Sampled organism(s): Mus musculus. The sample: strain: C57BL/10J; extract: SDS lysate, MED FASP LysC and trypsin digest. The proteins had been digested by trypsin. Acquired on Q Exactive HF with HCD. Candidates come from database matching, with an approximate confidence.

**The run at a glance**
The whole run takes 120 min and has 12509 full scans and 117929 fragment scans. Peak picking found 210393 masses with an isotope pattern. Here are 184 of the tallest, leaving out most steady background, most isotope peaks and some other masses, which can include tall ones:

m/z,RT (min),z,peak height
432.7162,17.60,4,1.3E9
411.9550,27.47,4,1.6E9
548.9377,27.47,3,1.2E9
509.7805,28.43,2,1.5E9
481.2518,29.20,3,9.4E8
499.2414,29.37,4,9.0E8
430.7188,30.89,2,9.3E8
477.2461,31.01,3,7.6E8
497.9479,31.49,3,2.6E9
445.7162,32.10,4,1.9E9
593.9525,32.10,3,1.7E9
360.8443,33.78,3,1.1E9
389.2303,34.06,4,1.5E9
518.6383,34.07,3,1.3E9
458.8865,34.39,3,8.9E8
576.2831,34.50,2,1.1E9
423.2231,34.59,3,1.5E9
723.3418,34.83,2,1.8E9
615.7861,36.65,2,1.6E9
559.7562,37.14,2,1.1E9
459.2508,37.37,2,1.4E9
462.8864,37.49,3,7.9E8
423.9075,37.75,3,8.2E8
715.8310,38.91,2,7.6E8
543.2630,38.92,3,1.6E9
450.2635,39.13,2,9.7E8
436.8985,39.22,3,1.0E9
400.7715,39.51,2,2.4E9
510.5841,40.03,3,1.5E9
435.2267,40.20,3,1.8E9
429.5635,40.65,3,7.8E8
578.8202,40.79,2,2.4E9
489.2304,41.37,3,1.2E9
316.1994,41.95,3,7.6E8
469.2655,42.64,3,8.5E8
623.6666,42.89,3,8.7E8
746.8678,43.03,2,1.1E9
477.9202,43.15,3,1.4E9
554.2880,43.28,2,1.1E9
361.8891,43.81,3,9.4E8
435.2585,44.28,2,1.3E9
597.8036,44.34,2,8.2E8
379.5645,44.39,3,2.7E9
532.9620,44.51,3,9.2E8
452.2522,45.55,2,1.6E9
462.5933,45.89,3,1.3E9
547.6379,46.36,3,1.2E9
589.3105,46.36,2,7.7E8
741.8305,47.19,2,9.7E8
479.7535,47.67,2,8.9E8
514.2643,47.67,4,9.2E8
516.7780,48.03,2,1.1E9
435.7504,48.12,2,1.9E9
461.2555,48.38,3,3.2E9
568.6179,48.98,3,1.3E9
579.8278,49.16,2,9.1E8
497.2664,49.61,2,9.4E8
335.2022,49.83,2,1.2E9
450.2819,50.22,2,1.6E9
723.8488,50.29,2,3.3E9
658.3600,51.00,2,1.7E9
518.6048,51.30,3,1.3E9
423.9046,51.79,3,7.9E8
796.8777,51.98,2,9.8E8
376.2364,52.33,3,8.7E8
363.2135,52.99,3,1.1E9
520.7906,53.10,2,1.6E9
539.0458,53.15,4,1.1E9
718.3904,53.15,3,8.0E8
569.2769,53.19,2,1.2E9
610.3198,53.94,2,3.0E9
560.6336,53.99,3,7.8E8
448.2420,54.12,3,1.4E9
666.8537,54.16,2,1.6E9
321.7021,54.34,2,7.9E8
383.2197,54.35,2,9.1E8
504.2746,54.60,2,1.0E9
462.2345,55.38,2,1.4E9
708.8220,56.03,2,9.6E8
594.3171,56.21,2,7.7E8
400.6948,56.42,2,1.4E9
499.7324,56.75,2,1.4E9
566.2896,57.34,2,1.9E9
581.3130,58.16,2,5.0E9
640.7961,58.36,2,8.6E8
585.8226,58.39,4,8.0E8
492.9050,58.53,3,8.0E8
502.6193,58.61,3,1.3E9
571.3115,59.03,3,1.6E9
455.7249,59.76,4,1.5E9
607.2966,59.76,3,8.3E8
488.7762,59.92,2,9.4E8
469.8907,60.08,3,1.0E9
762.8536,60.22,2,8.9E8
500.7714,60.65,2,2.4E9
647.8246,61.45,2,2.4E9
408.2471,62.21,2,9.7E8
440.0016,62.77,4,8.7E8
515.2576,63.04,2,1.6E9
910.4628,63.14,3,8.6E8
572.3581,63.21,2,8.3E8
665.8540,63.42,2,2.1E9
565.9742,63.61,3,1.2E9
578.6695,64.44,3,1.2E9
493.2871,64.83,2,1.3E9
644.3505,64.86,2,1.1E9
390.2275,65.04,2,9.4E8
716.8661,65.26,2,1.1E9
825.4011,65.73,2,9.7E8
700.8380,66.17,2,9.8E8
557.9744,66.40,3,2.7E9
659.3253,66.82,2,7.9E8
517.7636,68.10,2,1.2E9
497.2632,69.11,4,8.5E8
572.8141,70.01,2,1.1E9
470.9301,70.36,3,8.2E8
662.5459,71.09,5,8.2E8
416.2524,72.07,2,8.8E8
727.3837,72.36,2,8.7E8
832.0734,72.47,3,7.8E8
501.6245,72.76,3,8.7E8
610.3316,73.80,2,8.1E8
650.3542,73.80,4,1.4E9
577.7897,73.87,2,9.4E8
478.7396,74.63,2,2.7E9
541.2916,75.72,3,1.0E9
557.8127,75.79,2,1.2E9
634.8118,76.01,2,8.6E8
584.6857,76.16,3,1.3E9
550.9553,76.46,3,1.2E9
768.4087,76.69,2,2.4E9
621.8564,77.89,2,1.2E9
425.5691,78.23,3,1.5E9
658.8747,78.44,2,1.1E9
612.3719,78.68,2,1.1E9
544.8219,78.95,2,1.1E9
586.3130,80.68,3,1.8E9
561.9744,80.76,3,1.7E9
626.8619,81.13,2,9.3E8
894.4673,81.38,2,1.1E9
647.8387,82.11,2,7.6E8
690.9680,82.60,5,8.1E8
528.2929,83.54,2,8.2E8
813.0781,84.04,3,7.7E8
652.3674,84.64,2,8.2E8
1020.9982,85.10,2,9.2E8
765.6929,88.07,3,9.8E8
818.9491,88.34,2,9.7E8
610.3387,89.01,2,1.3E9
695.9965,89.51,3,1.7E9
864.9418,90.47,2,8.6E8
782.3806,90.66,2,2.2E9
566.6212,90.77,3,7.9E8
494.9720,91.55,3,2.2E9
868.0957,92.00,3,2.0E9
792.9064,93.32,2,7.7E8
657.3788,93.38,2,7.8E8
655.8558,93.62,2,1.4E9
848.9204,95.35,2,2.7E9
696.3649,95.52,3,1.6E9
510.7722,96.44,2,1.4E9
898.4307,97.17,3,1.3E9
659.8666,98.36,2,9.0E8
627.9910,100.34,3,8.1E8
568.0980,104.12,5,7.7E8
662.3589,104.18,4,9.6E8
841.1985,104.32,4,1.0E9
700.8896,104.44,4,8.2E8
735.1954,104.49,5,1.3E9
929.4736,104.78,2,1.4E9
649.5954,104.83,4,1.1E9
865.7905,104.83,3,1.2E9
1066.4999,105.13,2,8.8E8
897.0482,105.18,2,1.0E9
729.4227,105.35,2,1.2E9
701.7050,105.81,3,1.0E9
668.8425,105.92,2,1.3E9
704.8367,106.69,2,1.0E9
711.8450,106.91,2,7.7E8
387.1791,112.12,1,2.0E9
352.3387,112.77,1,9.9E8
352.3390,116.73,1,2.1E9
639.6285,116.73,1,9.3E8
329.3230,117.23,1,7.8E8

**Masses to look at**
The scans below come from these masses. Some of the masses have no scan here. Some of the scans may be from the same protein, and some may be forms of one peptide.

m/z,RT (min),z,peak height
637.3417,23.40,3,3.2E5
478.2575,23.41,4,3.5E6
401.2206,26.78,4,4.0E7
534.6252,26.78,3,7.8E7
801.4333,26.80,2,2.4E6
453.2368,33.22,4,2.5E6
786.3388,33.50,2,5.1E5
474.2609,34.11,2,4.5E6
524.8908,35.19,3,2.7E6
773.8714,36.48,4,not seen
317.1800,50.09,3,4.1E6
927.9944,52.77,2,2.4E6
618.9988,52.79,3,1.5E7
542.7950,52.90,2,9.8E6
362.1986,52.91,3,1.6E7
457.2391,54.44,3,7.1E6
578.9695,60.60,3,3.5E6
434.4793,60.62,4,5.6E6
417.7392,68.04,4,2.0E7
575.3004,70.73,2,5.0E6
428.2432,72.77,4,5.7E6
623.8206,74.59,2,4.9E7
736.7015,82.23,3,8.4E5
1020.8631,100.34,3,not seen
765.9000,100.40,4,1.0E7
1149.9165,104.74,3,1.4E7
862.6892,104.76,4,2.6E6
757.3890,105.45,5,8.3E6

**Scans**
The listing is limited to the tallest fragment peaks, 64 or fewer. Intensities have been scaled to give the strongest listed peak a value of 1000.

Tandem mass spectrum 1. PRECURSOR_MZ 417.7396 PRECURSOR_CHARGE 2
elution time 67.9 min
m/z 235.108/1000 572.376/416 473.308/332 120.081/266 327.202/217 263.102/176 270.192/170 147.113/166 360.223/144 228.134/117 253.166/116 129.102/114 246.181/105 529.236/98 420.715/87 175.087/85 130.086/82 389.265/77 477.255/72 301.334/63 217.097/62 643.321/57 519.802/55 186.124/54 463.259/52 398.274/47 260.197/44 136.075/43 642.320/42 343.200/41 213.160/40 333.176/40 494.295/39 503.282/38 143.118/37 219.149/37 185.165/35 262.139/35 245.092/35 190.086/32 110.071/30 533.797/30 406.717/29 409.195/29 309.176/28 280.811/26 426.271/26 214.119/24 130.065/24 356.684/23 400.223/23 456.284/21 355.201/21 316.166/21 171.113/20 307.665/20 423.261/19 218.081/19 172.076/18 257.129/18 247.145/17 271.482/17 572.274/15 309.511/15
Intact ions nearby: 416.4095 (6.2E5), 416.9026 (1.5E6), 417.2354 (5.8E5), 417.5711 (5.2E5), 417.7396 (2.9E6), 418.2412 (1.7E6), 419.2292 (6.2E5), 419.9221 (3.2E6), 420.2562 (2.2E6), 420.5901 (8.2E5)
Candidates, best first: {"DFVLNVK": "moderate, 80%"}
Protein: Metabotropic glutamate receptor 2 (Grm2, Q14BI2), if the peptide is right
Ion assignments:
y1 147.113
y2 246.181
y3 360.223
y4 473.308
y5 572.376
b2 263.102
y1-H2O 129.102
y1-NH3 130.086
y3-NH3 343.200
y4-NH3 456.284
b2-H2O 245.092
b5-NH3 572.274
a2 235.108
internal-VL-CO 185.165
internal-NV-CO 186.124
internal-VL 213.160
internal-NV 214.119
internal-FV-CO 219.149
internal-LN 228.134
internal-FV 247.145
internal-VLN 327.202
internal-VLNV 426.271
imm. F 120.081

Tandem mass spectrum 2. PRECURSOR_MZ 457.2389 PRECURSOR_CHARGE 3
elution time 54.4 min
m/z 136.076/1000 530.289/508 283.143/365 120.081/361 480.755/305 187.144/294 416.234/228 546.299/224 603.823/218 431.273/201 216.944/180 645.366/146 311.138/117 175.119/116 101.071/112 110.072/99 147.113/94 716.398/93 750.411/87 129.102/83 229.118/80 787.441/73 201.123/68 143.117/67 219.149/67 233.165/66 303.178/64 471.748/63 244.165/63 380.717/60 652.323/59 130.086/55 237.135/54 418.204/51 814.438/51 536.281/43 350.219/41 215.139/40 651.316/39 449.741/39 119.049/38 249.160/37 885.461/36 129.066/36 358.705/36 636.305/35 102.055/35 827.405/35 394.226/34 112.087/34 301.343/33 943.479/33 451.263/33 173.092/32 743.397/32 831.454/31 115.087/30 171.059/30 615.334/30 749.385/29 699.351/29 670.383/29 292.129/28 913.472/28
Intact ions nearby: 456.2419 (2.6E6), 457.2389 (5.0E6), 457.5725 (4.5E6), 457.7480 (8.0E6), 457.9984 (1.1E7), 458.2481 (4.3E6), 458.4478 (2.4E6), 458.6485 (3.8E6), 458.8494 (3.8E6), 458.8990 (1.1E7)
Candidates, best first: {"YFVEAGAMAVRR": "very high, 99%"}
Protein: T-complex protein 1 subunit alpha (Tcp1, P11983)
Ion assignments:
y1 175.119
y7²⁺ 380.717
y8 831.454
y8²⁺ 416.234
y9²⁺ 480.755
y10²⁺ 530.289
y11²⁺ 603.823
b2 311.138
y5-NH3 615.334
y7-NH3 743.397
y8-NH3 814.438
y9-NH3 943.479
y9-H2O²⁺ 471.748
a2 283.143
internal-AG-CO 101.071
internal-AG 129.066
internal-VE-CO 201.123
internal-VE 229.118
imm. E 102.055
imm. R-NH3 112.087
imm. F 120.081
imm. Y 136.076

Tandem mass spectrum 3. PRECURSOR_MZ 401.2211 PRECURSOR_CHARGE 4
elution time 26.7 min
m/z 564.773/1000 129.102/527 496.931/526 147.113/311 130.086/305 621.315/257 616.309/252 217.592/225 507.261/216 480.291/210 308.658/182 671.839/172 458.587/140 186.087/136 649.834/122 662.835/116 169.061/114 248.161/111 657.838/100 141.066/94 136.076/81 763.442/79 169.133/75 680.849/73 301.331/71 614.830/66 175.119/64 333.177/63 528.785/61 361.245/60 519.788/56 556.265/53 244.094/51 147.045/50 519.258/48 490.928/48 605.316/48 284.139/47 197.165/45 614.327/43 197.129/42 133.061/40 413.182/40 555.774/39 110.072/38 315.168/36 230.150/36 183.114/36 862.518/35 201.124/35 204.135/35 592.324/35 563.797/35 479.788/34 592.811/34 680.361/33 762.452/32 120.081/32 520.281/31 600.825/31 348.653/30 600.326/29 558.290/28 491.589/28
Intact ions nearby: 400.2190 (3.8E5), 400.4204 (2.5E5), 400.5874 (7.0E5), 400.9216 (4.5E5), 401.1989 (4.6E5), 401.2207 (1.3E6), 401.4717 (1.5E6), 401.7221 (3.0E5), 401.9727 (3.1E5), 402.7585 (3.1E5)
Candidates, best first: {"LDQIRQRESDITK": "very high, 99%"}
Protein: T-complex protein 1 subunit alpha (Tcp1, P11983)
Ion assignments:
y1 147.113
y2 248.161
y3 361.245
y11³⁺ 458.587
y12³⁺ 496.931
b8²⁺ 520.281
b9²⁺ 563.797
b10²⁺ 621.315
y1-H2O 129.102
y1-NH3 130.086
y2-H2O 230.150
y9-NH3²⁺ 558.290
y10-NH3²⁺ 614.830
a2 201.124

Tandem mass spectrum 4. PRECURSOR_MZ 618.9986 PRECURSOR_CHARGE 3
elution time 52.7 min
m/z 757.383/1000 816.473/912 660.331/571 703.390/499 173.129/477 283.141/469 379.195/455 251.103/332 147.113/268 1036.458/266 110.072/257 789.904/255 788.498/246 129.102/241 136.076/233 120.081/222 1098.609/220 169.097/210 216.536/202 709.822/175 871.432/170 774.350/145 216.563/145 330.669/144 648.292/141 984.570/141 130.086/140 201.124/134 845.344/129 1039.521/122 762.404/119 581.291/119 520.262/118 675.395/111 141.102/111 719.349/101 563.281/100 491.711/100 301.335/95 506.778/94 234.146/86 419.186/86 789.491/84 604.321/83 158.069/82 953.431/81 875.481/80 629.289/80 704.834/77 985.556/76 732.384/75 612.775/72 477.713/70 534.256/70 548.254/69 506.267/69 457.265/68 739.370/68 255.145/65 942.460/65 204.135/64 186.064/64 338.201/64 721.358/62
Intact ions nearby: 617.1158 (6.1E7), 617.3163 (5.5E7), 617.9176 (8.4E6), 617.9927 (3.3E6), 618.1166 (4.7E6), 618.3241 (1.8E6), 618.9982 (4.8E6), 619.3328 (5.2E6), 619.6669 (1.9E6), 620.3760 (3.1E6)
Candidates, best first: {"AFRGATVLPANPPGSAGSGK": "very high, 99%"}
Protein: Oxysterol-binding protein 1 (Osbp, Q3B7Z2)
Ion assignments:
y1 147.113
y2 204.135
y7 563.281
y8 660.331
y8²⁺ 330.669
y9 757.383
y9²⁺ 379.195
y10 871.432
y11 942.460
y12 1039.521
y12²⁺ 520.262
b6 604.321
b7 703.390
b8 816.473
b9²⁺ 457.265
b10 984.570
b11 1098.609
y1-H2O 129.102
y1-NH3 130.086
y9-H2O 739.370
y17-NH3²⁺ 732.384
a7 675.395
internal-PA-CO 141.102
internal-PA 169.097
internal-TV-CO 173.129
internal-TV 201.124
internal-PAN 283.141
imm. F 120.081

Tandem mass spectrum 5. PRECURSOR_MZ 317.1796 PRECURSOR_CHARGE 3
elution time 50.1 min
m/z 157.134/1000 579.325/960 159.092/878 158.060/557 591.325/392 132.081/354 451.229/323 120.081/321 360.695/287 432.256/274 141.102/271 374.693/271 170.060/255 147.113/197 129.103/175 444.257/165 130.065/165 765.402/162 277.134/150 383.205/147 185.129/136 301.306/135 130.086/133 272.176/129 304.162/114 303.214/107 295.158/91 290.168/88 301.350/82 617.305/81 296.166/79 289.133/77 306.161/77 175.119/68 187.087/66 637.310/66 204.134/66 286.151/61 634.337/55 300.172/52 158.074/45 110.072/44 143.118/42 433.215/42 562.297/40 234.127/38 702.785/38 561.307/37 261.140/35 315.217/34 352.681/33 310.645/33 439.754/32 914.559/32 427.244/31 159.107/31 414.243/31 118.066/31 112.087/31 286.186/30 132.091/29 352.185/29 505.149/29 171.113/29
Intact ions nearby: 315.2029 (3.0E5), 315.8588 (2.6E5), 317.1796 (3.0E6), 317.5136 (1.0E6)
Candidates, best first: {"ALWFERK": "very high, 99%"}
Protein: Oxysterol-binding protein 1 (Osbp, Q3B7Z2)
Ion assignments:
y1 147.113
y2 303.214
y3 432.256
y4 579.325
y4²⁺ 290.168
y5 765.402
y5²⁺ 383.205
y6²⁺ 439.754
b2 185.129
y1-H2O 129.103
y1-NH3 130.086
y2-NH3 286.186
y3-H2O 414.243
y4-H2O 561.307
y4-NH3 562.297
y5-NH3²⁺ 374.693
a2 157.134
internal-LW-CO 272.176
internal-ER 286.151
internal-LW 300.172
imm. R-NH3 112.087
imm. F 120.081
imm. W 159.092

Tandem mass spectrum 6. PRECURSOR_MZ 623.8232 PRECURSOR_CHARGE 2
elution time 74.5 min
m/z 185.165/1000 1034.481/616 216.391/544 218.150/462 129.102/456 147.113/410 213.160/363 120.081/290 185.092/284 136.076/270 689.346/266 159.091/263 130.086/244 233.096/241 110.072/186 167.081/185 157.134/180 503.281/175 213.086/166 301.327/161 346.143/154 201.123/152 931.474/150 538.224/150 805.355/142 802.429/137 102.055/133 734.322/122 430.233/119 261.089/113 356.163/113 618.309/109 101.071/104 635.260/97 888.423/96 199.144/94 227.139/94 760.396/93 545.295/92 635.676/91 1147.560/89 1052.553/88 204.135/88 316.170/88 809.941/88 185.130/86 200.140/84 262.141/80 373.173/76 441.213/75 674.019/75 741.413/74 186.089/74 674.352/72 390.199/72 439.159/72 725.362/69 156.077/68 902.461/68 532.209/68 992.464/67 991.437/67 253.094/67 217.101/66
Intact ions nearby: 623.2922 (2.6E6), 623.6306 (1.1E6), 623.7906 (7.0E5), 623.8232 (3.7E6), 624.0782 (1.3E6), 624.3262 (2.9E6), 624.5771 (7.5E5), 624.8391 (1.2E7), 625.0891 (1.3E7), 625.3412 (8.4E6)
Candidates, best first: {"VLCELADLQDK": "very high, 99%"}
Protein: T-complex protein 1 subunit alpha (Tcp1, P11983)
Ion assignments:
y1 147.113
y2 262.141
y3 390.199
y4 503.281
y5 618.309
y6 689.346
y7 802.429
y8 931.474
y9 1034.481
y10 1147.560
b2 213.160
b3 316.170
y1-H2O 129.102
y1-NH3 130.086
y3-NH3 373.173
a2 185.165
internal-LCE 346.143
imm. Q 101.071
imm. E 102.055
Further peaks fit a co-eluting peptide: DHADVSNQLYACYAIGK, charge 3, m/z 623.29; its peaks: y2 204.135, b2 253.094, b4 439.159, b5 538.224, y7 725.362, y8 888.423

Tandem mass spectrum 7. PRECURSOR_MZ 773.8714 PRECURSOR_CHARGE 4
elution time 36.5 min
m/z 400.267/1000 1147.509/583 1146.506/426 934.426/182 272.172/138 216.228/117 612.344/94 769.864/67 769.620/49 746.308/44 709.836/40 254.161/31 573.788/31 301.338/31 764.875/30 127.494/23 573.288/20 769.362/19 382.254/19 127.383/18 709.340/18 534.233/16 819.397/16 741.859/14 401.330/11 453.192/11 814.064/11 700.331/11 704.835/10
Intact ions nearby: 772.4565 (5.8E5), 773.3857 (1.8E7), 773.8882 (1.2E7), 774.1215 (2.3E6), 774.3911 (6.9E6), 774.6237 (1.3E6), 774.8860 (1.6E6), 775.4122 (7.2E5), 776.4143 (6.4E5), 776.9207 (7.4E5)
Candidates, best first: unidentified

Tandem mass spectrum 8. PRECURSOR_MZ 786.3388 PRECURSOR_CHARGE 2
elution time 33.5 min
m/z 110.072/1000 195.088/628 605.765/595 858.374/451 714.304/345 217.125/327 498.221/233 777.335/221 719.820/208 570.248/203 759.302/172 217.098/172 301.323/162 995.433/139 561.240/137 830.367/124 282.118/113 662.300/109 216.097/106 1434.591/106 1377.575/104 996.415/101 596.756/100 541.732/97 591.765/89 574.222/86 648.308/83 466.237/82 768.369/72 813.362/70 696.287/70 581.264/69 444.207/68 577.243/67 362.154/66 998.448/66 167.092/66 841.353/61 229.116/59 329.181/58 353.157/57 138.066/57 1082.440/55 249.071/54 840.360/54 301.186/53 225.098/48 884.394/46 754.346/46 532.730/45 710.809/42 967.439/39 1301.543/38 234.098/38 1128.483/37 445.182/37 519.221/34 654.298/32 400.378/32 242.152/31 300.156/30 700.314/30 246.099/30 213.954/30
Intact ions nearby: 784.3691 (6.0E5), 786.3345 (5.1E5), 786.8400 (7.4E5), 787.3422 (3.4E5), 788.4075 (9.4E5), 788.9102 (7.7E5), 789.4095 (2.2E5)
Candidates, best first: {"HGSYENAVHSGALDD": "very high, 99%"}
Protein: T-complex protein 1 subunit alpha (Tcp1, P11983)
Ion assignments:
y2 249.071
y3 362.154
y6 577.243
y7 714.304
y8 813.362
y9 884.394
y10 998.448
y13 1377.575
y14 1434.591
b2 195.088
b3 282.118
b4 445.182
b5 574.222
b7 759.302
b8 858.374
b9 995.433
b9²⁺ 498.221
b10²⁺ 541.732
b11²⁺ 570.248
b12²⁺ 605.765
b13²⁺ 662.300
b14²⁺ 719.820
y7-H2O 696.287
b8-H2O 840.360
b8-NH3 841.353
b10-H2O²⁺ 532.730
b11-H2O²⁺ 561.240
b12-H2O²⁺ 596.756
b14-H2O²⁺ 710.809
a2 167.092
a9 967.439
parent-H2O²⁺ 777.335
internal-SGA 216.097
internal-HS 225.098
internal-LD 229.116
internal-ALD 300.156
internal-SGAL 329.181
internal-HSGA 353.157
imm. H 110.072

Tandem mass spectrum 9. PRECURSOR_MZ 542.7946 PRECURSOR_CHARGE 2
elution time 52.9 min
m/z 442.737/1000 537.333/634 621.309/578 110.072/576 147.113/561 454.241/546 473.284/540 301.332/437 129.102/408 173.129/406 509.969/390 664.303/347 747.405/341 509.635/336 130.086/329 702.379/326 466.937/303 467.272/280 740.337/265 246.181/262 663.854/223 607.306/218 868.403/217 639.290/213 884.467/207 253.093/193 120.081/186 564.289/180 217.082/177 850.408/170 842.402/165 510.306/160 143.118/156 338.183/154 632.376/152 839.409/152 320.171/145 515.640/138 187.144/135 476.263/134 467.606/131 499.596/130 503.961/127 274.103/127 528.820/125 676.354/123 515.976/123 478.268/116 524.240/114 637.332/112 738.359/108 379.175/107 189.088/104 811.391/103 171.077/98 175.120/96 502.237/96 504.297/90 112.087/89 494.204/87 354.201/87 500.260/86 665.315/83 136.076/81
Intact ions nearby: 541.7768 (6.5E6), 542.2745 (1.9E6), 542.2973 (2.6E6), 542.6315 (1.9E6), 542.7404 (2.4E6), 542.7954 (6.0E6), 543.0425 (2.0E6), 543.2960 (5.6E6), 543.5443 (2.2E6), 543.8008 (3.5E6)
Candidates, best first: {"SLHDALCVVK": "very high, 99%"}
Protein: T-complex protein 1 subunit alpha (Tcp1, P11983)
Ion assignments:
y1 147.113
y2 246.181
y6 632.376
y7 747.405
y8 884.467
y8²⁺ 442.737
b3 338.183
b5 524.240
b6 637.332
b7 740.337
b8 839.409
y1-H2O 129.102
y1-NH3 130.086
b3-H2O 320.171
a2 173.129
imm. H 110.072
Further peaks fit a co-eluting peptide: TDGFGIDTCR, charge 2, m/z 542.74; its peaks: y1 175.120, b2 217.082, b3 274.103, y3 379.175, y4 494.204, y8 868.403

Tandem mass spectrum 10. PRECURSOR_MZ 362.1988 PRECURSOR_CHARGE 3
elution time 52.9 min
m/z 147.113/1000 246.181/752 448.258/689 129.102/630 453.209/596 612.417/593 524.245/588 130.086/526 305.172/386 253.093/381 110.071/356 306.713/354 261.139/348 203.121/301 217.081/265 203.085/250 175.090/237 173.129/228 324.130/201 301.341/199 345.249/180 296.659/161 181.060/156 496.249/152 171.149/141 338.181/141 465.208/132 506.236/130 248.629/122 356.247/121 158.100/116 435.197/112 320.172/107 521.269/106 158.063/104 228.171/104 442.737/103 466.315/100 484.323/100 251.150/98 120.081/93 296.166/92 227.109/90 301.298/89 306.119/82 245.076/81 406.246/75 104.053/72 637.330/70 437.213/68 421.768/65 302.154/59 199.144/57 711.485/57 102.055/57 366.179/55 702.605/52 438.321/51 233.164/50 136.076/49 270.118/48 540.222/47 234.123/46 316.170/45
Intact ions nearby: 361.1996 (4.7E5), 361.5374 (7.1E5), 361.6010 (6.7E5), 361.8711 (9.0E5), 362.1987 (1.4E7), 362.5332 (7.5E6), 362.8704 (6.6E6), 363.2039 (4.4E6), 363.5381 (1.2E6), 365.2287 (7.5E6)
Same neutral mass as scan 9, at another charge and at about the same time. The peaks in common include scan 9's b3, b5, b6, y1, y2 and y8²⁺.
Candidates, best first: {"SLHDALCVVK": "very high, 99%"}
Protein: T-complex protein 1 subunit alpha (Tcp1, P11983)
Ion assignments:
y1 147.113
y2 246.181
y3 345.249
y3²⁺ 173.129
y4 448.258
y8²⁺ 442.737
b3 338.181
b4 453.209
b4²⁺ 227.109
b5 524.245
b6 637.330
y1-H2O 129.102
y1-NH3 130.086
y2-H2O 228.171
b3-H2O 320.172
b4-H2O 435.197
b5-H2O 506.236
a5 496.249
internal-VV-CO 171.149
internal-CV-CO 175.090
internal-VV 199.144
internal-CV 203.085
internal-LH 251.150
internal-HD 253.093
internal-CVV 302.154
internal-LCV 316.170
internal-HDA 324.130
internal-LHD 366.179
internal-LHDA 437.213
imm. H 110.071

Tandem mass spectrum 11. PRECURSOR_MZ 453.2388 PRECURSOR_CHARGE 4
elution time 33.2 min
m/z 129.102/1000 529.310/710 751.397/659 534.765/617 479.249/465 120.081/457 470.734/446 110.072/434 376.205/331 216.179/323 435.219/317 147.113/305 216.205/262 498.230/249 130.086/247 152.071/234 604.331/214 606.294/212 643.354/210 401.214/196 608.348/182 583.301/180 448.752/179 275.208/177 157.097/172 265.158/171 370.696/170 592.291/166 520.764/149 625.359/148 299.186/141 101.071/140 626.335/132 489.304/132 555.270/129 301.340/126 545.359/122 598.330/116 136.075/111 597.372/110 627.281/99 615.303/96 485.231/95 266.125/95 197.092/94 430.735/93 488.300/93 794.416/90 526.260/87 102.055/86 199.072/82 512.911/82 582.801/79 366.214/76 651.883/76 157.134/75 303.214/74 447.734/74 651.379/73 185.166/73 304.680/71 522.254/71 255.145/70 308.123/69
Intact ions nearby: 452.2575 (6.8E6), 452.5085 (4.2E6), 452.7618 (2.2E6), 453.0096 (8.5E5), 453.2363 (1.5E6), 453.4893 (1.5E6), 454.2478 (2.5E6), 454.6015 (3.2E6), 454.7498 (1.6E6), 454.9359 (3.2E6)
Candidates, best first: {"LRAFHN[Deamidated]EAQVNPERK": "very high, 98%"}
Protein: T-complex protein 1 subunit alpha (Tcp1, P11983)
Ion assignments:
y1 147.113
y2 303.214
y4 529.310
y4²⁺ 265.158
y5 643.354
b4 488.300
b5 625.359
b6²⁺ 370.696
b7²⁺ 435.219
b8²⁺ 470.734
b9²⁺ 534.765
y1-H2O 129.102
y1-NH3 130.086
imm. Q 101.071
imm. E 102.055
imm. H 110.072
imm. F 120.081

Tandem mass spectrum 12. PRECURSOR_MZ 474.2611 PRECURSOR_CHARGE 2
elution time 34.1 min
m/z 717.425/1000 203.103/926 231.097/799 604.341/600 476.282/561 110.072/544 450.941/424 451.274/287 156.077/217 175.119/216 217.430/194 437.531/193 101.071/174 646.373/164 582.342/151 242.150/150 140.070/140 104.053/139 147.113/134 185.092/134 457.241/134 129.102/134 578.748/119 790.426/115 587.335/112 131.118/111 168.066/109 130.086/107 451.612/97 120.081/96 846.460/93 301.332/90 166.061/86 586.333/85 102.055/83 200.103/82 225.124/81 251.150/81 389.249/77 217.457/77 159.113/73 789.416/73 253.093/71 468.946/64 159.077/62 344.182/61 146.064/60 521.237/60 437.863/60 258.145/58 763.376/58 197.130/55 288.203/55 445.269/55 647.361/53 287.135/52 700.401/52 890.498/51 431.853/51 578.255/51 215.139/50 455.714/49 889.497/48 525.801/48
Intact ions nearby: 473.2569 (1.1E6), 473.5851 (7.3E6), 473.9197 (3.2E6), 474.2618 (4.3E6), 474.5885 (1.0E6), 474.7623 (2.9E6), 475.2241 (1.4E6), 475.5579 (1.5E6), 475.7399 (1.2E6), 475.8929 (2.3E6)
Candidates, best first: {"TELQSTLR": "very high, 99%"}
Protein: Oxysterol-binding protein 1 (Osbp, Q3B7Z2)
Ion assignments:
y1 175.119
y2 288.203
y3 389.249
y4 476.282
y5 604.341
y6 717.425
y7 846.460
b2 231.097
b3 344.182
y5-H2O 586.333
y6-NH3 700.401
a2 203.103
internal-TL-H2O 197.130
internal-TL 215.139
internal-LQ 242.150
imm. Q 101.071
imm. E 102.055

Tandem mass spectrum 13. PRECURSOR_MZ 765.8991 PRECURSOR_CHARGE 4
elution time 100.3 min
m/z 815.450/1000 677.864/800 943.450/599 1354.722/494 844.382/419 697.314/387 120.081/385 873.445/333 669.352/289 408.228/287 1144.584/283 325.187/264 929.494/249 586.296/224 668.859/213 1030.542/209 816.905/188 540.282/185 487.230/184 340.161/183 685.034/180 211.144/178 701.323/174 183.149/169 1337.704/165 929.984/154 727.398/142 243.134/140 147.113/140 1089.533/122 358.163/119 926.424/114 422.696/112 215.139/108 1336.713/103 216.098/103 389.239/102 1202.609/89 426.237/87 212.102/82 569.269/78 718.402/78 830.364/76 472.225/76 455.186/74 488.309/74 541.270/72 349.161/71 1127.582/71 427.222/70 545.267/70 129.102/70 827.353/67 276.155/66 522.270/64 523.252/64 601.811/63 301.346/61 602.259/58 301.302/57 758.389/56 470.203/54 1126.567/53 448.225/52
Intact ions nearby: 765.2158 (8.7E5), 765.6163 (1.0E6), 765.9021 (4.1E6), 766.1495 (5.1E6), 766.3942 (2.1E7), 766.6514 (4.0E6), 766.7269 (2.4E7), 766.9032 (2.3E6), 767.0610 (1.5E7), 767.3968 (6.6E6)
Candidates, best first: {"EAVRYINENLIINTDELGRDCLINAAK": "low, 60%"}
Protein: T-complex protein 1 subunit alpha (Tcp1, P11983), if the peptide is right
Ion assignments:
y1 147.113
y15²⁺ 816.905
y16²⁺ 873.445
y17²⁺ 929.984
b9 1089.533
b9²⁺ 545.267
b10 1202.609
b10²⁺ 601.811
y1-H2O 129.102
y10-NH3²⁺ 522.270

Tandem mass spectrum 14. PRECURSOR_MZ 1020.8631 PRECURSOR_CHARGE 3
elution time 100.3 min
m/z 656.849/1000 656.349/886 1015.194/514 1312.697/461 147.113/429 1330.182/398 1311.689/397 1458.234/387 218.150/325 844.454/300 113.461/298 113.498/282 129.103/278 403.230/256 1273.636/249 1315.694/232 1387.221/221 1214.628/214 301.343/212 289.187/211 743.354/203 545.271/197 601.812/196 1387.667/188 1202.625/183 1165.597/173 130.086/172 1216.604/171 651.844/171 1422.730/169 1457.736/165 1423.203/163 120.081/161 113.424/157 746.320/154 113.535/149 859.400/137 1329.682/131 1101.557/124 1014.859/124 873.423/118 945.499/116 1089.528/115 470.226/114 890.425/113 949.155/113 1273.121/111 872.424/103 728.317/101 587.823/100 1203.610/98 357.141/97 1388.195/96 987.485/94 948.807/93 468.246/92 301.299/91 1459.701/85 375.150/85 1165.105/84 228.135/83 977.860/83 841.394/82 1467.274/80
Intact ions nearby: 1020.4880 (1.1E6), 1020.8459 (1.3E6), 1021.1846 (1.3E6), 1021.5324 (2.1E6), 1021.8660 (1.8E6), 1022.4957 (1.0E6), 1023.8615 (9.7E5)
Candidates, best first: {"EAVRYINENLIINTDELGRDCLINAAK": "high, 90%"}
Protein: T-complex protein 1 subunit alpha (Tcp1, P11983)
Ion assignments:
y1 147.113
y2 218.150
y3 289.187
y4 403.230
y12²⁺ 651.844
b9 1089.528
b9²⁺ 545.271
b10 1202.625
b10²⁺ 601.812
b11 1315.694
b20²⁺ 1165.105
b21²⁺ 1216.604
b23²⁺ 1329.682
b26²⁺ 1457.736
y1-H2O 129.103
y1-NH3 130.086
parent-H2O³⁺ 1014.859
parent-NH3³⁺ 1015.194
b20²⁺ 13C 1165.597
b23²⁺ 13C 1330.182
b26²⁺ 13C 1458.234
Further peaks fit a co-eluting peptide: DSATLEEIPLTQTSDFPPTATPASAQTAAK, charge 3, m/z 1020.51; its peaks: b4 375.150, b7 746.320, y9 844.454, b8 859.400, y10 945.499, y14 1311.689

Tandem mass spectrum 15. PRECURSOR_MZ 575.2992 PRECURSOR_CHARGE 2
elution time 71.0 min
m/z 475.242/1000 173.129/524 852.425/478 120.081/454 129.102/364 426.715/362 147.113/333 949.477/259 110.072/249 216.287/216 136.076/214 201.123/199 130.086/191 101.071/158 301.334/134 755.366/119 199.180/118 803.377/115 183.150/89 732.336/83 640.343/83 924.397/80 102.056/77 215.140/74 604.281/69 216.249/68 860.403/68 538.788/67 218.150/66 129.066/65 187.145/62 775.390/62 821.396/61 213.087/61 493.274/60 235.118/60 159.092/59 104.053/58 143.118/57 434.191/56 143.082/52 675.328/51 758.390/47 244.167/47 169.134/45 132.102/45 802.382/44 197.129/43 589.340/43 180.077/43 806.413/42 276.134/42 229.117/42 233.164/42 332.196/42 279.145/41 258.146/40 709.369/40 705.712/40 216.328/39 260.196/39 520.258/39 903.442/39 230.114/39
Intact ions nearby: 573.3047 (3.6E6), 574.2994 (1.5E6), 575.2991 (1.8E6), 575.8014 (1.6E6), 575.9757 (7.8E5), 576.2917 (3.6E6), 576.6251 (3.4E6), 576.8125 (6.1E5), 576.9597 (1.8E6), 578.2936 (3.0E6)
Candidates, best first: {"TVPPDFFQAK": "very high, 99%"}
Protein: Metabotropic glutamate receptor 2 (Grm2, Q14BI2)
Ion assignments:
y1 147.113
y2 218.150
y4 493.274
y5 640.343
y6 755.366
y7 852.425
y7²⁺ 426.715
y8 949.477
y8²⁺ 475.242
b2 201.123
y1-H2O 129.102
y1-NH3 130.086
a2 173.129
internal-VP-CO 169.134
internal-VP 197.129
internal-PD 213.087
internal-FQ 276.134
internal-PPDFF 604.281
internal-PPDFFQ 732.336
imm. Q 101.071
imm. F 120.081

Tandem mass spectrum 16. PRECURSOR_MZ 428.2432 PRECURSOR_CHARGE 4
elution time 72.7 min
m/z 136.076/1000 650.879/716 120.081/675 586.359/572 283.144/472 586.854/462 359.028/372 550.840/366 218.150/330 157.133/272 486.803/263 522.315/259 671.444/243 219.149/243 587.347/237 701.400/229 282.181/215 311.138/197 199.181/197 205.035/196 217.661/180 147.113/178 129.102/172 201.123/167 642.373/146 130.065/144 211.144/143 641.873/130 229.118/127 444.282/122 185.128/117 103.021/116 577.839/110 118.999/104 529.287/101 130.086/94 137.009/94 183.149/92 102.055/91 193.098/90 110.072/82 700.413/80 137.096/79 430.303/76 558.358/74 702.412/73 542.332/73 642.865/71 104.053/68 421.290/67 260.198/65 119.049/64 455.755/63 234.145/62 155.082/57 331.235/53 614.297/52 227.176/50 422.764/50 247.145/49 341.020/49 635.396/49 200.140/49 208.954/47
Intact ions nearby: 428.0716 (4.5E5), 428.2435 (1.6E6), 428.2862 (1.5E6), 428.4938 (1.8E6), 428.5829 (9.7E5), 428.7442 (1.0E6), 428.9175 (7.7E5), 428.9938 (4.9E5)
Compared with scan 2, this peptide measures about 340.25 Da heavier. Shared peaks include scan 2's b2. Moved by the same mass, divided by the ion's charge: that scan's y7²⁺ to 550.840 (y10²⁺ here), y8²⁺ to 586.359 (y11²⁺ here), y9²⁺ to 650.879 (y12²⁺ here), y10²⁺ to 700.413 (y13²⁺ here).
Candidates, best first: {"YFVEAGAMAVRRVLK": "very high, 99%"}
Protein: T-complex protein 1 subunit alpha (Tcp1, P11983)
Ion assignments:
y1 147.113
y2 260.198
y7²⁺ 421.290
y10²⁺ 550.840
y11²⁺ 586.359
y12²⁺ 650.879
y13²⁺ 700.413
b2 311.138
y1-H2O 129.102
y1-NH3 130.086
y11-NH3²⁺ 577.839
y12-H2O²⁺ 641.873
a2 283.144
internal-VE-CO 201.123
internal-FV-CO 219.149
internal-VE 229.118
internal-FV 247.145
imm. E 102.055
imm. M 104.053
imm. F 120.081
imm. Y 136.076
y12-H2O²⁺ 13C 642.373

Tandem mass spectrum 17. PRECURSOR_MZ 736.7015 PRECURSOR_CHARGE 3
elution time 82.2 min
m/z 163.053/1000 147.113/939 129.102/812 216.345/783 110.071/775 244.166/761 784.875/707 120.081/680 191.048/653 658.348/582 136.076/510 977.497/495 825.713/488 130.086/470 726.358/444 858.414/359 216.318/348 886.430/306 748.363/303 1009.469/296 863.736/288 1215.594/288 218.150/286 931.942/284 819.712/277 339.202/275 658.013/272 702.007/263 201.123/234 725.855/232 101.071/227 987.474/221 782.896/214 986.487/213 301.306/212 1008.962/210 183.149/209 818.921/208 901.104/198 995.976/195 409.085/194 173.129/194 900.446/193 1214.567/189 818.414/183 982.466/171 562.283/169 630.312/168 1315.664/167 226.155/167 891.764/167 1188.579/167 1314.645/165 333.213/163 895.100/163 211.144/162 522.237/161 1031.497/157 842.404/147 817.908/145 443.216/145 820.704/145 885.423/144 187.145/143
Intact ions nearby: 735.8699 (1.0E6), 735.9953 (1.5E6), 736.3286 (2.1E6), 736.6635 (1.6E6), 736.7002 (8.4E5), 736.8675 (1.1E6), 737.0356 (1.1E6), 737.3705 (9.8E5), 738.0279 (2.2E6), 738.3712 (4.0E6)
Candidates, best first: {"SRYDYFARTVPPDFFQAK": "high, 90%"}
Protein: Metabotropic glutamate receptor 2 (Grm2, Q14BI2)
Ion assignments:
y1 147.113
y2 218.150
b4 522.237
b10²⁺ 630.312
b13²⁺ 784.875
b14²⁺ 858.414
b15²⁺ 931.942
b16²⁺ 995.976
b17²⁺ 1031.497
y1-H2O 129.102
y1-NH3 130.086
y2-NH3 201.123
b16-NH3²⁺ 987.474
imm. Q 101.071
imm. F 120.081
imm. Y 136.076

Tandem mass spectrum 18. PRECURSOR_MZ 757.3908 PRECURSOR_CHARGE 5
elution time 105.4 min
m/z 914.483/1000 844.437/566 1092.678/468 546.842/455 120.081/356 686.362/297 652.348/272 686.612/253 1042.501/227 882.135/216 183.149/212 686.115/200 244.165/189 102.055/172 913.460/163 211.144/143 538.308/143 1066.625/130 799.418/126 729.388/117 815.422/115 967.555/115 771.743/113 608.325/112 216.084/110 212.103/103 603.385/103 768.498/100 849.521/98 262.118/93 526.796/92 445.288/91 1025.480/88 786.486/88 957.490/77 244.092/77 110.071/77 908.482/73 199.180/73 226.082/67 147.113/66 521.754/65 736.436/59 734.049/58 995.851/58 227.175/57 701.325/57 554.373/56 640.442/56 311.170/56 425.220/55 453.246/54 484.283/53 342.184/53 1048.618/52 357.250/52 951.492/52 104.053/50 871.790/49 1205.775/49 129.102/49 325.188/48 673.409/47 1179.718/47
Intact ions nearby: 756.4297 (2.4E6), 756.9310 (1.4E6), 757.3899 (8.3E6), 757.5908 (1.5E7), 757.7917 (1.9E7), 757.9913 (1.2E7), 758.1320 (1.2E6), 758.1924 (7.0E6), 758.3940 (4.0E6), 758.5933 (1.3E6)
Candidates, best first: {"IPMPVNFNEPLSMLQRLTEDLEYHELLDRAAK": "very high, 98%"}
Protein: Oxysterol-binding protein 1 (Osbp, Q3B7Z2)
Ion assignments:
y1 147.113
y4 445.288
y6 673.409
y7 786.486
y9²⁺ 526.796
y10²⁺ 608.325
y12²⁺ 729.388
y18³⁺ 734.049
y19³⁺ 771.743
y20³⁺ 815.422
y21³⁺ 844.437
y22³⁺ 882.135
y23³⁺ 914.483
y24³⁺ 957.490
b2 211.144
b3 342.184
b5 538.308
b6 652.348
b7 799.418
b8 913.460
b9 1042.501
y1-H2O 129.102
b9-NH3 1025.480
a2 183.149
internal-LL-CO 199.180
internal-NE-H2O 226.082
internal-LL 227.175
internal-NE 244.092
internal-NF 262.118
internal-PVN 311.170
internal-PMPV 425.220
internal-PVNFNE 701.325
imm. E 102.055
imm. M 104.053
imm. H 110.071
imm. F 120.081

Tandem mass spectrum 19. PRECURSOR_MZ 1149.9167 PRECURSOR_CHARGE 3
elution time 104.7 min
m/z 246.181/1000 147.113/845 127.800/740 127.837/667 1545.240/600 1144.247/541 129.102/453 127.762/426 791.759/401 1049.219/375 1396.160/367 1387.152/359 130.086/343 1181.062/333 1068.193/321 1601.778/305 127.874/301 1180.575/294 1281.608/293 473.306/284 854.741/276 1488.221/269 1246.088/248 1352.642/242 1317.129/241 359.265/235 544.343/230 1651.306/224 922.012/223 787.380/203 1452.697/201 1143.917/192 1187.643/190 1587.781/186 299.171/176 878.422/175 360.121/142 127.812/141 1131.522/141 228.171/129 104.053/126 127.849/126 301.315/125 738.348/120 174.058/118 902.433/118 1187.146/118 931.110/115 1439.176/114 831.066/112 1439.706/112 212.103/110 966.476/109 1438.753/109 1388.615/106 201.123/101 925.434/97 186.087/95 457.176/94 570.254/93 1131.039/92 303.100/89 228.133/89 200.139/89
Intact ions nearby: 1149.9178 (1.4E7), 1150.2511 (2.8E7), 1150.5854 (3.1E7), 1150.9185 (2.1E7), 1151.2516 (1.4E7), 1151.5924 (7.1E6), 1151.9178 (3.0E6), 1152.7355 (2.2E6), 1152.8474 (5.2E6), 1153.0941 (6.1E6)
Candidates, best first: {"[Acetyl]-MEGPLSVFGDRSTGEAVRSQNVMAAASIANIVK": "very high, 99%"}
Protein: T-complex protein 1 subunit alpha (Tcp1, P11983)
Ion assignments:
y1 147.113
y2 246.181
y3 359.265
y4 473.306
y5 544.343
y18²⁺ 922.012
y23²⁺ 1187.146
y31³⁺ 1049.219
b1 174.058
b2 303.100
b3 360.121
b4 457.176
b5 570.254
b18²⁺ 966.476
b21²⁺ 1131.039
b22²⁺ 1180.575
b23²⁺ 1246.088
b24²⁺ 1281.608
b25²⁺ 1317.129
b26²⁺ 1352.642
b27²⁺ 1396.160
b28²⁺ 1452.697
b29²⁺ 1488.221
b30²⁺ 1545.240
b31²⁺ 1601.778
b32²⁺ 1651.306
y1-H2O 129.102
y1-NH3 130.086
y2-H2O 228.171
b7-H2O 738.348
b27-H2O²⁺ 1387.152
parent-H2O³⁺ 1143.917
parent-NH3³⁺ 1144.247
internal-AN 186.087
internal-NI-CO 200.139
internal-LS 201.123
internal-NI 228.133
internal-IAN 299.171
imm. M 104.053
y23²⁺ 13C 1187.643

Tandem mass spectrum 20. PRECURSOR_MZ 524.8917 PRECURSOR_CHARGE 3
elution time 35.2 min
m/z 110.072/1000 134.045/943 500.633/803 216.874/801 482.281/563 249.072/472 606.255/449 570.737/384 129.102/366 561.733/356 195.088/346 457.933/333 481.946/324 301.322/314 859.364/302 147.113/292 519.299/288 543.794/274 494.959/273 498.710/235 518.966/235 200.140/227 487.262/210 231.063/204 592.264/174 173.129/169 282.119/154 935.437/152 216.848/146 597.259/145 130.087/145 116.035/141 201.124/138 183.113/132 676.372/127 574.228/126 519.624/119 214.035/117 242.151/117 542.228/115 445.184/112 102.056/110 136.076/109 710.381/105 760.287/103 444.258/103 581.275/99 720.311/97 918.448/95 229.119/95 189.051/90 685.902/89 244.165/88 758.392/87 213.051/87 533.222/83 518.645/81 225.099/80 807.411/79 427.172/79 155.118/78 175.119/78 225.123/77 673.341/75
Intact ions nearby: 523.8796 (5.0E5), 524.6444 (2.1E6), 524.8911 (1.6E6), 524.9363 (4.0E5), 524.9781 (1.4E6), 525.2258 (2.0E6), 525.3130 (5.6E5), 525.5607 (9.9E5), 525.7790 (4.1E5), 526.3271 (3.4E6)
Against scan 8, this peptide measures about 0.99 Da heavier. Recurring here: scan 8's b2, b3, b4, b5 and y2. Moved by the same mass, divided by the ion's charge: that scan's b7 to 760.287, b8 to 859.364, b9²⁺ to 498.710, b10²⁺ to 542.228, b11²⁺ to 570.737.
Candidates, best first: {"HGSYEN[Deamidated]AVHSGALDD": "high, 95%"}
Protein: T-complex protein 1 subunit alpha (Tcp1, P11983)
Ion assignments:
y1 134.045
y2 249.072
b2 195.088
b3 282.119
b4 445.184
b5 574.228
b7 760.287
b8 859.364
b9²⁺ 498.710
b10²⁺ 542.228
b11²⁺ 570.737
b12²⁺ 606.255
b14²⁺ 720.311
y1-H2O 116.035
y2-H2O 231.063
b4-H2O 427.172
b10-H2O²⁺ 533.222
b11-H2O²⁺ 561.733
b12-H2O²⁺ 597.259
internal-LD-CO 201.124
internal-HS 225.099
internal-LD 229.119
internal-GAL 242.151
imm. E 102.056
imm. H 110.072
imm. Y 136.076

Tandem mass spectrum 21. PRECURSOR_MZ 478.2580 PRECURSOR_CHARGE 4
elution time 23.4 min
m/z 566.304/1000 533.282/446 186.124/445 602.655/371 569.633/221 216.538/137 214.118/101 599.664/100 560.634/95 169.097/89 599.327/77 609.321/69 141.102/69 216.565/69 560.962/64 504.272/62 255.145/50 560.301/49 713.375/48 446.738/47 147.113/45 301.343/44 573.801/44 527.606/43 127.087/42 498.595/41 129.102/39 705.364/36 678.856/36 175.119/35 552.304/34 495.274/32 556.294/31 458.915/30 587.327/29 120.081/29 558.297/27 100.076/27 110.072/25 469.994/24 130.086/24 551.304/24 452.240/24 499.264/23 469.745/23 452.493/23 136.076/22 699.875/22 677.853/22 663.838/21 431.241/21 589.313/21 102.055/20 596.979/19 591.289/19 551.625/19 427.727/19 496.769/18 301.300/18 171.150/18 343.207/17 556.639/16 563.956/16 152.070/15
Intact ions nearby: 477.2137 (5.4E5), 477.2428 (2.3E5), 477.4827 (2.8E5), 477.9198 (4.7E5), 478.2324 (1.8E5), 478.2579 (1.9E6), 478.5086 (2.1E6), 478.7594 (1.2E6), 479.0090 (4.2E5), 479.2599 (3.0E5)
Candidates, best first: {"NVVSHRAPTSRFGSAAPR": "very high, 99%"}
Protein: Metabotropic glutamate receptor 2 (Grm2, Q14BI2)
Ion assignments:
y1 175.119
y3 343.207
y6 558.297
y7 705.364
y11²⁺ 573.801
y12²⁺ 609.321
y14³⁺ 504.272
y15³⁺ 533.282
y16³⁺ 566.304
y17³⁺ 599.327
b2 214.118
b8²⁺ 431.241
y2-NH3 255.145
y13-NH3²⁺ 678.856
a2 186.124
internal-AP-CO 141.102
internal-AP 169.097
internal-PTSRF 589.313
imm. H 110.072
imm. F 120.081
y17³⁺ 13C 599.664

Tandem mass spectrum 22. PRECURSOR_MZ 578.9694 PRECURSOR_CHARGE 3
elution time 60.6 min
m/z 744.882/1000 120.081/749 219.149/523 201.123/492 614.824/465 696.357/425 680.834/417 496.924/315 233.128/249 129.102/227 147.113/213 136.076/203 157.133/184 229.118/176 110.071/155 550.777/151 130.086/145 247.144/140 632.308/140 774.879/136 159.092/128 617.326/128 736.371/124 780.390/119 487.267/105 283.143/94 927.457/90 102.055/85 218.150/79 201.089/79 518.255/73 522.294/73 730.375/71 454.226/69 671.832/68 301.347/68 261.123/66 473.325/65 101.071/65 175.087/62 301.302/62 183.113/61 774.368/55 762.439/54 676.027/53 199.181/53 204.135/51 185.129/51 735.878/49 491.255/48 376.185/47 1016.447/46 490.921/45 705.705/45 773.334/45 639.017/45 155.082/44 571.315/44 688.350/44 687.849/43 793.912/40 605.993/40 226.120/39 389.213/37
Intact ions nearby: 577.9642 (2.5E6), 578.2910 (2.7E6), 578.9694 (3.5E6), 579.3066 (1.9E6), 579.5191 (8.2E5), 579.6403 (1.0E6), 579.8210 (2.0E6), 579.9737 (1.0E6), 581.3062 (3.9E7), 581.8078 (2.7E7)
Candidates, best first: {"FVPYSYFSRDVARK": "high, 90%"}
Protein: Oxysterol-binding protein 1 (Osbp, Q3B7Z2)
Ion assignments:
y1 147.113
y4 473.325
y9²⁺ 571.315
y10²⁺ 614.824
y11²⁺ 696.357
y12²⁺ 744.882
y12³⁺ 496.924
b2 247.144
y1-H2O 129.102
y1-NH3 130.086
y11-NH3²⁺ 687.849
y12-H2O²⁺ 735.878
y12-NH3²⁺ 736.371
a2 219.149
internal-PY-CO 233.128
internal-PY 261.123
imm. F 120.081
imm. Y 136.076
y11-NH3²⁺ 13C 688.350

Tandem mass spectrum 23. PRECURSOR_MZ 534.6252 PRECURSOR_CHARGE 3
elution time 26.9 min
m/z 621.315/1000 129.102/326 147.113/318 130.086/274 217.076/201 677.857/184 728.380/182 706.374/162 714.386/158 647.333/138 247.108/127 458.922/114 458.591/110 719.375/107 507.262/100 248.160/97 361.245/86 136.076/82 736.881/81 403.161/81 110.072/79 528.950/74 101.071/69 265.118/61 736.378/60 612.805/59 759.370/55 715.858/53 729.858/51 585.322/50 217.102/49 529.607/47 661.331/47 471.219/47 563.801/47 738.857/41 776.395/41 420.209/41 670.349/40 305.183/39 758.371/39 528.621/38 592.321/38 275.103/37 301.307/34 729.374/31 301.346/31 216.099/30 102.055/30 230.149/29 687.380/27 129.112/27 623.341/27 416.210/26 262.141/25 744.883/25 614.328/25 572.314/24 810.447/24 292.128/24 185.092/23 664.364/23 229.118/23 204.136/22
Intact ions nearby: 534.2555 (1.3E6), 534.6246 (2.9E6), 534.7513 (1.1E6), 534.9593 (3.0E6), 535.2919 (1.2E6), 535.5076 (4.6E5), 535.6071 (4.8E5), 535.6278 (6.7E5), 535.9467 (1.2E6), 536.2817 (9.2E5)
The same neutral mass as scan 3, in a different charge state and at about the same time. The peaks in common include scan 3's b9²⁺, b10²⁺, y1, y2, y3 and y11³⁺.
Candidates, best first: {"LDQIRQRESDITK": "very high, 99%"}
Protein: T-complex protein 1 subunit alpha (Tcp1, P11983)
Ion assignments:
y1 147.113
y2 248.160
y3 361.245
y11²⁺ 687.380
y11³⁺ 458.591
b2 229.118
b9²⁺ 563.801
b10²⁺ 621.315
b11²⁺ 677.857
b12²⁺ 728.380
y1-H2O 129.102
y1-NH3 130.086
y2-H2O 230.149
y7-NH3²⁺ 416.210
y12-NH3²⁺ 736.378
b10-NH3²⁺ 612.805
b12-H2O²⁺ 719.375
parent-H2O³⁺ 528.621
parent-NH3³⁺ 528.950
imm. Q 101.071
imm. E 102.055
imm. R 129.112
y11³⁺ 13C 458.922
y12-NH3²⁺ 13C 736.881

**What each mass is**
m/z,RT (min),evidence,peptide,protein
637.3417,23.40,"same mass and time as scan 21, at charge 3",NVVSHRAPTSRFGSAAPR,Grm2
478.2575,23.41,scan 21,NVVSHRAPTSRFGSAAPR,Grm2
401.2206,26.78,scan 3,LDQIRQRESDITK,Tcp1
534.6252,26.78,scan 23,LDQIRQRESDITK,Tcp1
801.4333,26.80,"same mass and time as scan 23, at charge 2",LDQIRQRESDITK,Tcp1
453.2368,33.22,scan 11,LRAFHN[Deamidated]EAQVNPERK,Tcp1
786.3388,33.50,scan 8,HGSYENAVHSGALDD,Tcp1
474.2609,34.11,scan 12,TELQSTLR,Osbp
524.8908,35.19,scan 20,HGSYEN[Deamidated]AVHSGALDD,Tcp1
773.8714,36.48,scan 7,unknown,-
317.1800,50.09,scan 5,ALWFERK,Osbp
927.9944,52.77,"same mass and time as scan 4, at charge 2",AFRGATVLPANPPGSAGSGK,Osbp
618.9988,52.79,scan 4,AFRGATVLPANPPGSAGSGK,Osbp
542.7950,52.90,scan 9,SLHDALCVVK,Tcp1
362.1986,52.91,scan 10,SLHDALCVVK,Tcp1
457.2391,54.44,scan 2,YFVEAGAMAVRR,Tcp1
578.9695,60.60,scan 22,FVPYSYFSRDVARK,Osbp
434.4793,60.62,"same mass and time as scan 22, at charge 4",FVPYSYFSRDVARK,Osbp
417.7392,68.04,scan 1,DFVLNVK (uncertain),"Grm2, if the peptide is right"
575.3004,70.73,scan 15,TVPPDFFQAK,Grm2
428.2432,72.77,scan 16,YFVEAGAMAVRRVLK,Tcp1
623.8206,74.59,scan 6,VLCELADLQDK,Tcp1
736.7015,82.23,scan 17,SRYDYFARTVPPDFFQAK,Grm2
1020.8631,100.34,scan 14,EAVRYINENLIINTDELGRDCLINAAK,Tcp1
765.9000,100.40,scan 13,EAVRYINENLIINTDELGRDCLINAAK (uncertain),"Tcp1, if the peptide is right"
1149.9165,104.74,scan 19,[Acetyl]-MEGPLSVFGDRSTGEAVRSQNVMAAASIANIVK,Tcp1
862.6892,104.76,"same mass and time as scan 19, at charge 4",[Acetyl]-MEGPLSVFGDRSTGEAVRSQNVMAAASIANIVK,Tcp1
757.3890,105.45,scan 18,IPMPVNFNEPLSMLQRLTEDLEYHELLDRAAK,Osbp

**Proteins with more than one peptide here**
- Scans 2, 3, 6, 8, 9, 10, 11, 14, 16, 19, 20 and 23: 9 peptides of T-complex protein 1 subunit alpha (Tcp1, P11983). These scans cover residues 1-33, 74-84, 127-153, 260-272, 299-313, 391-400, 467-481 and 542-556 of its 556 residues. Scan 13 may belong here too.
- Scans 4, 5, 12, 18 and 22: 5 peptides of Oxysterol-binding protein 1 (Osbp, Q3B7Z2). These scans cover residues 203-210, 319-338, 432-463, 611-624 and 767-773 of its 805 residues.
- Scans 15, 17 and 21: 3 peptides of Metabotropic glutamate receptor 2 (Grm2, Q14BI2). These scans cover residues 176-193 and 824-841 of its 872 residues. Scan 1 may belong here too.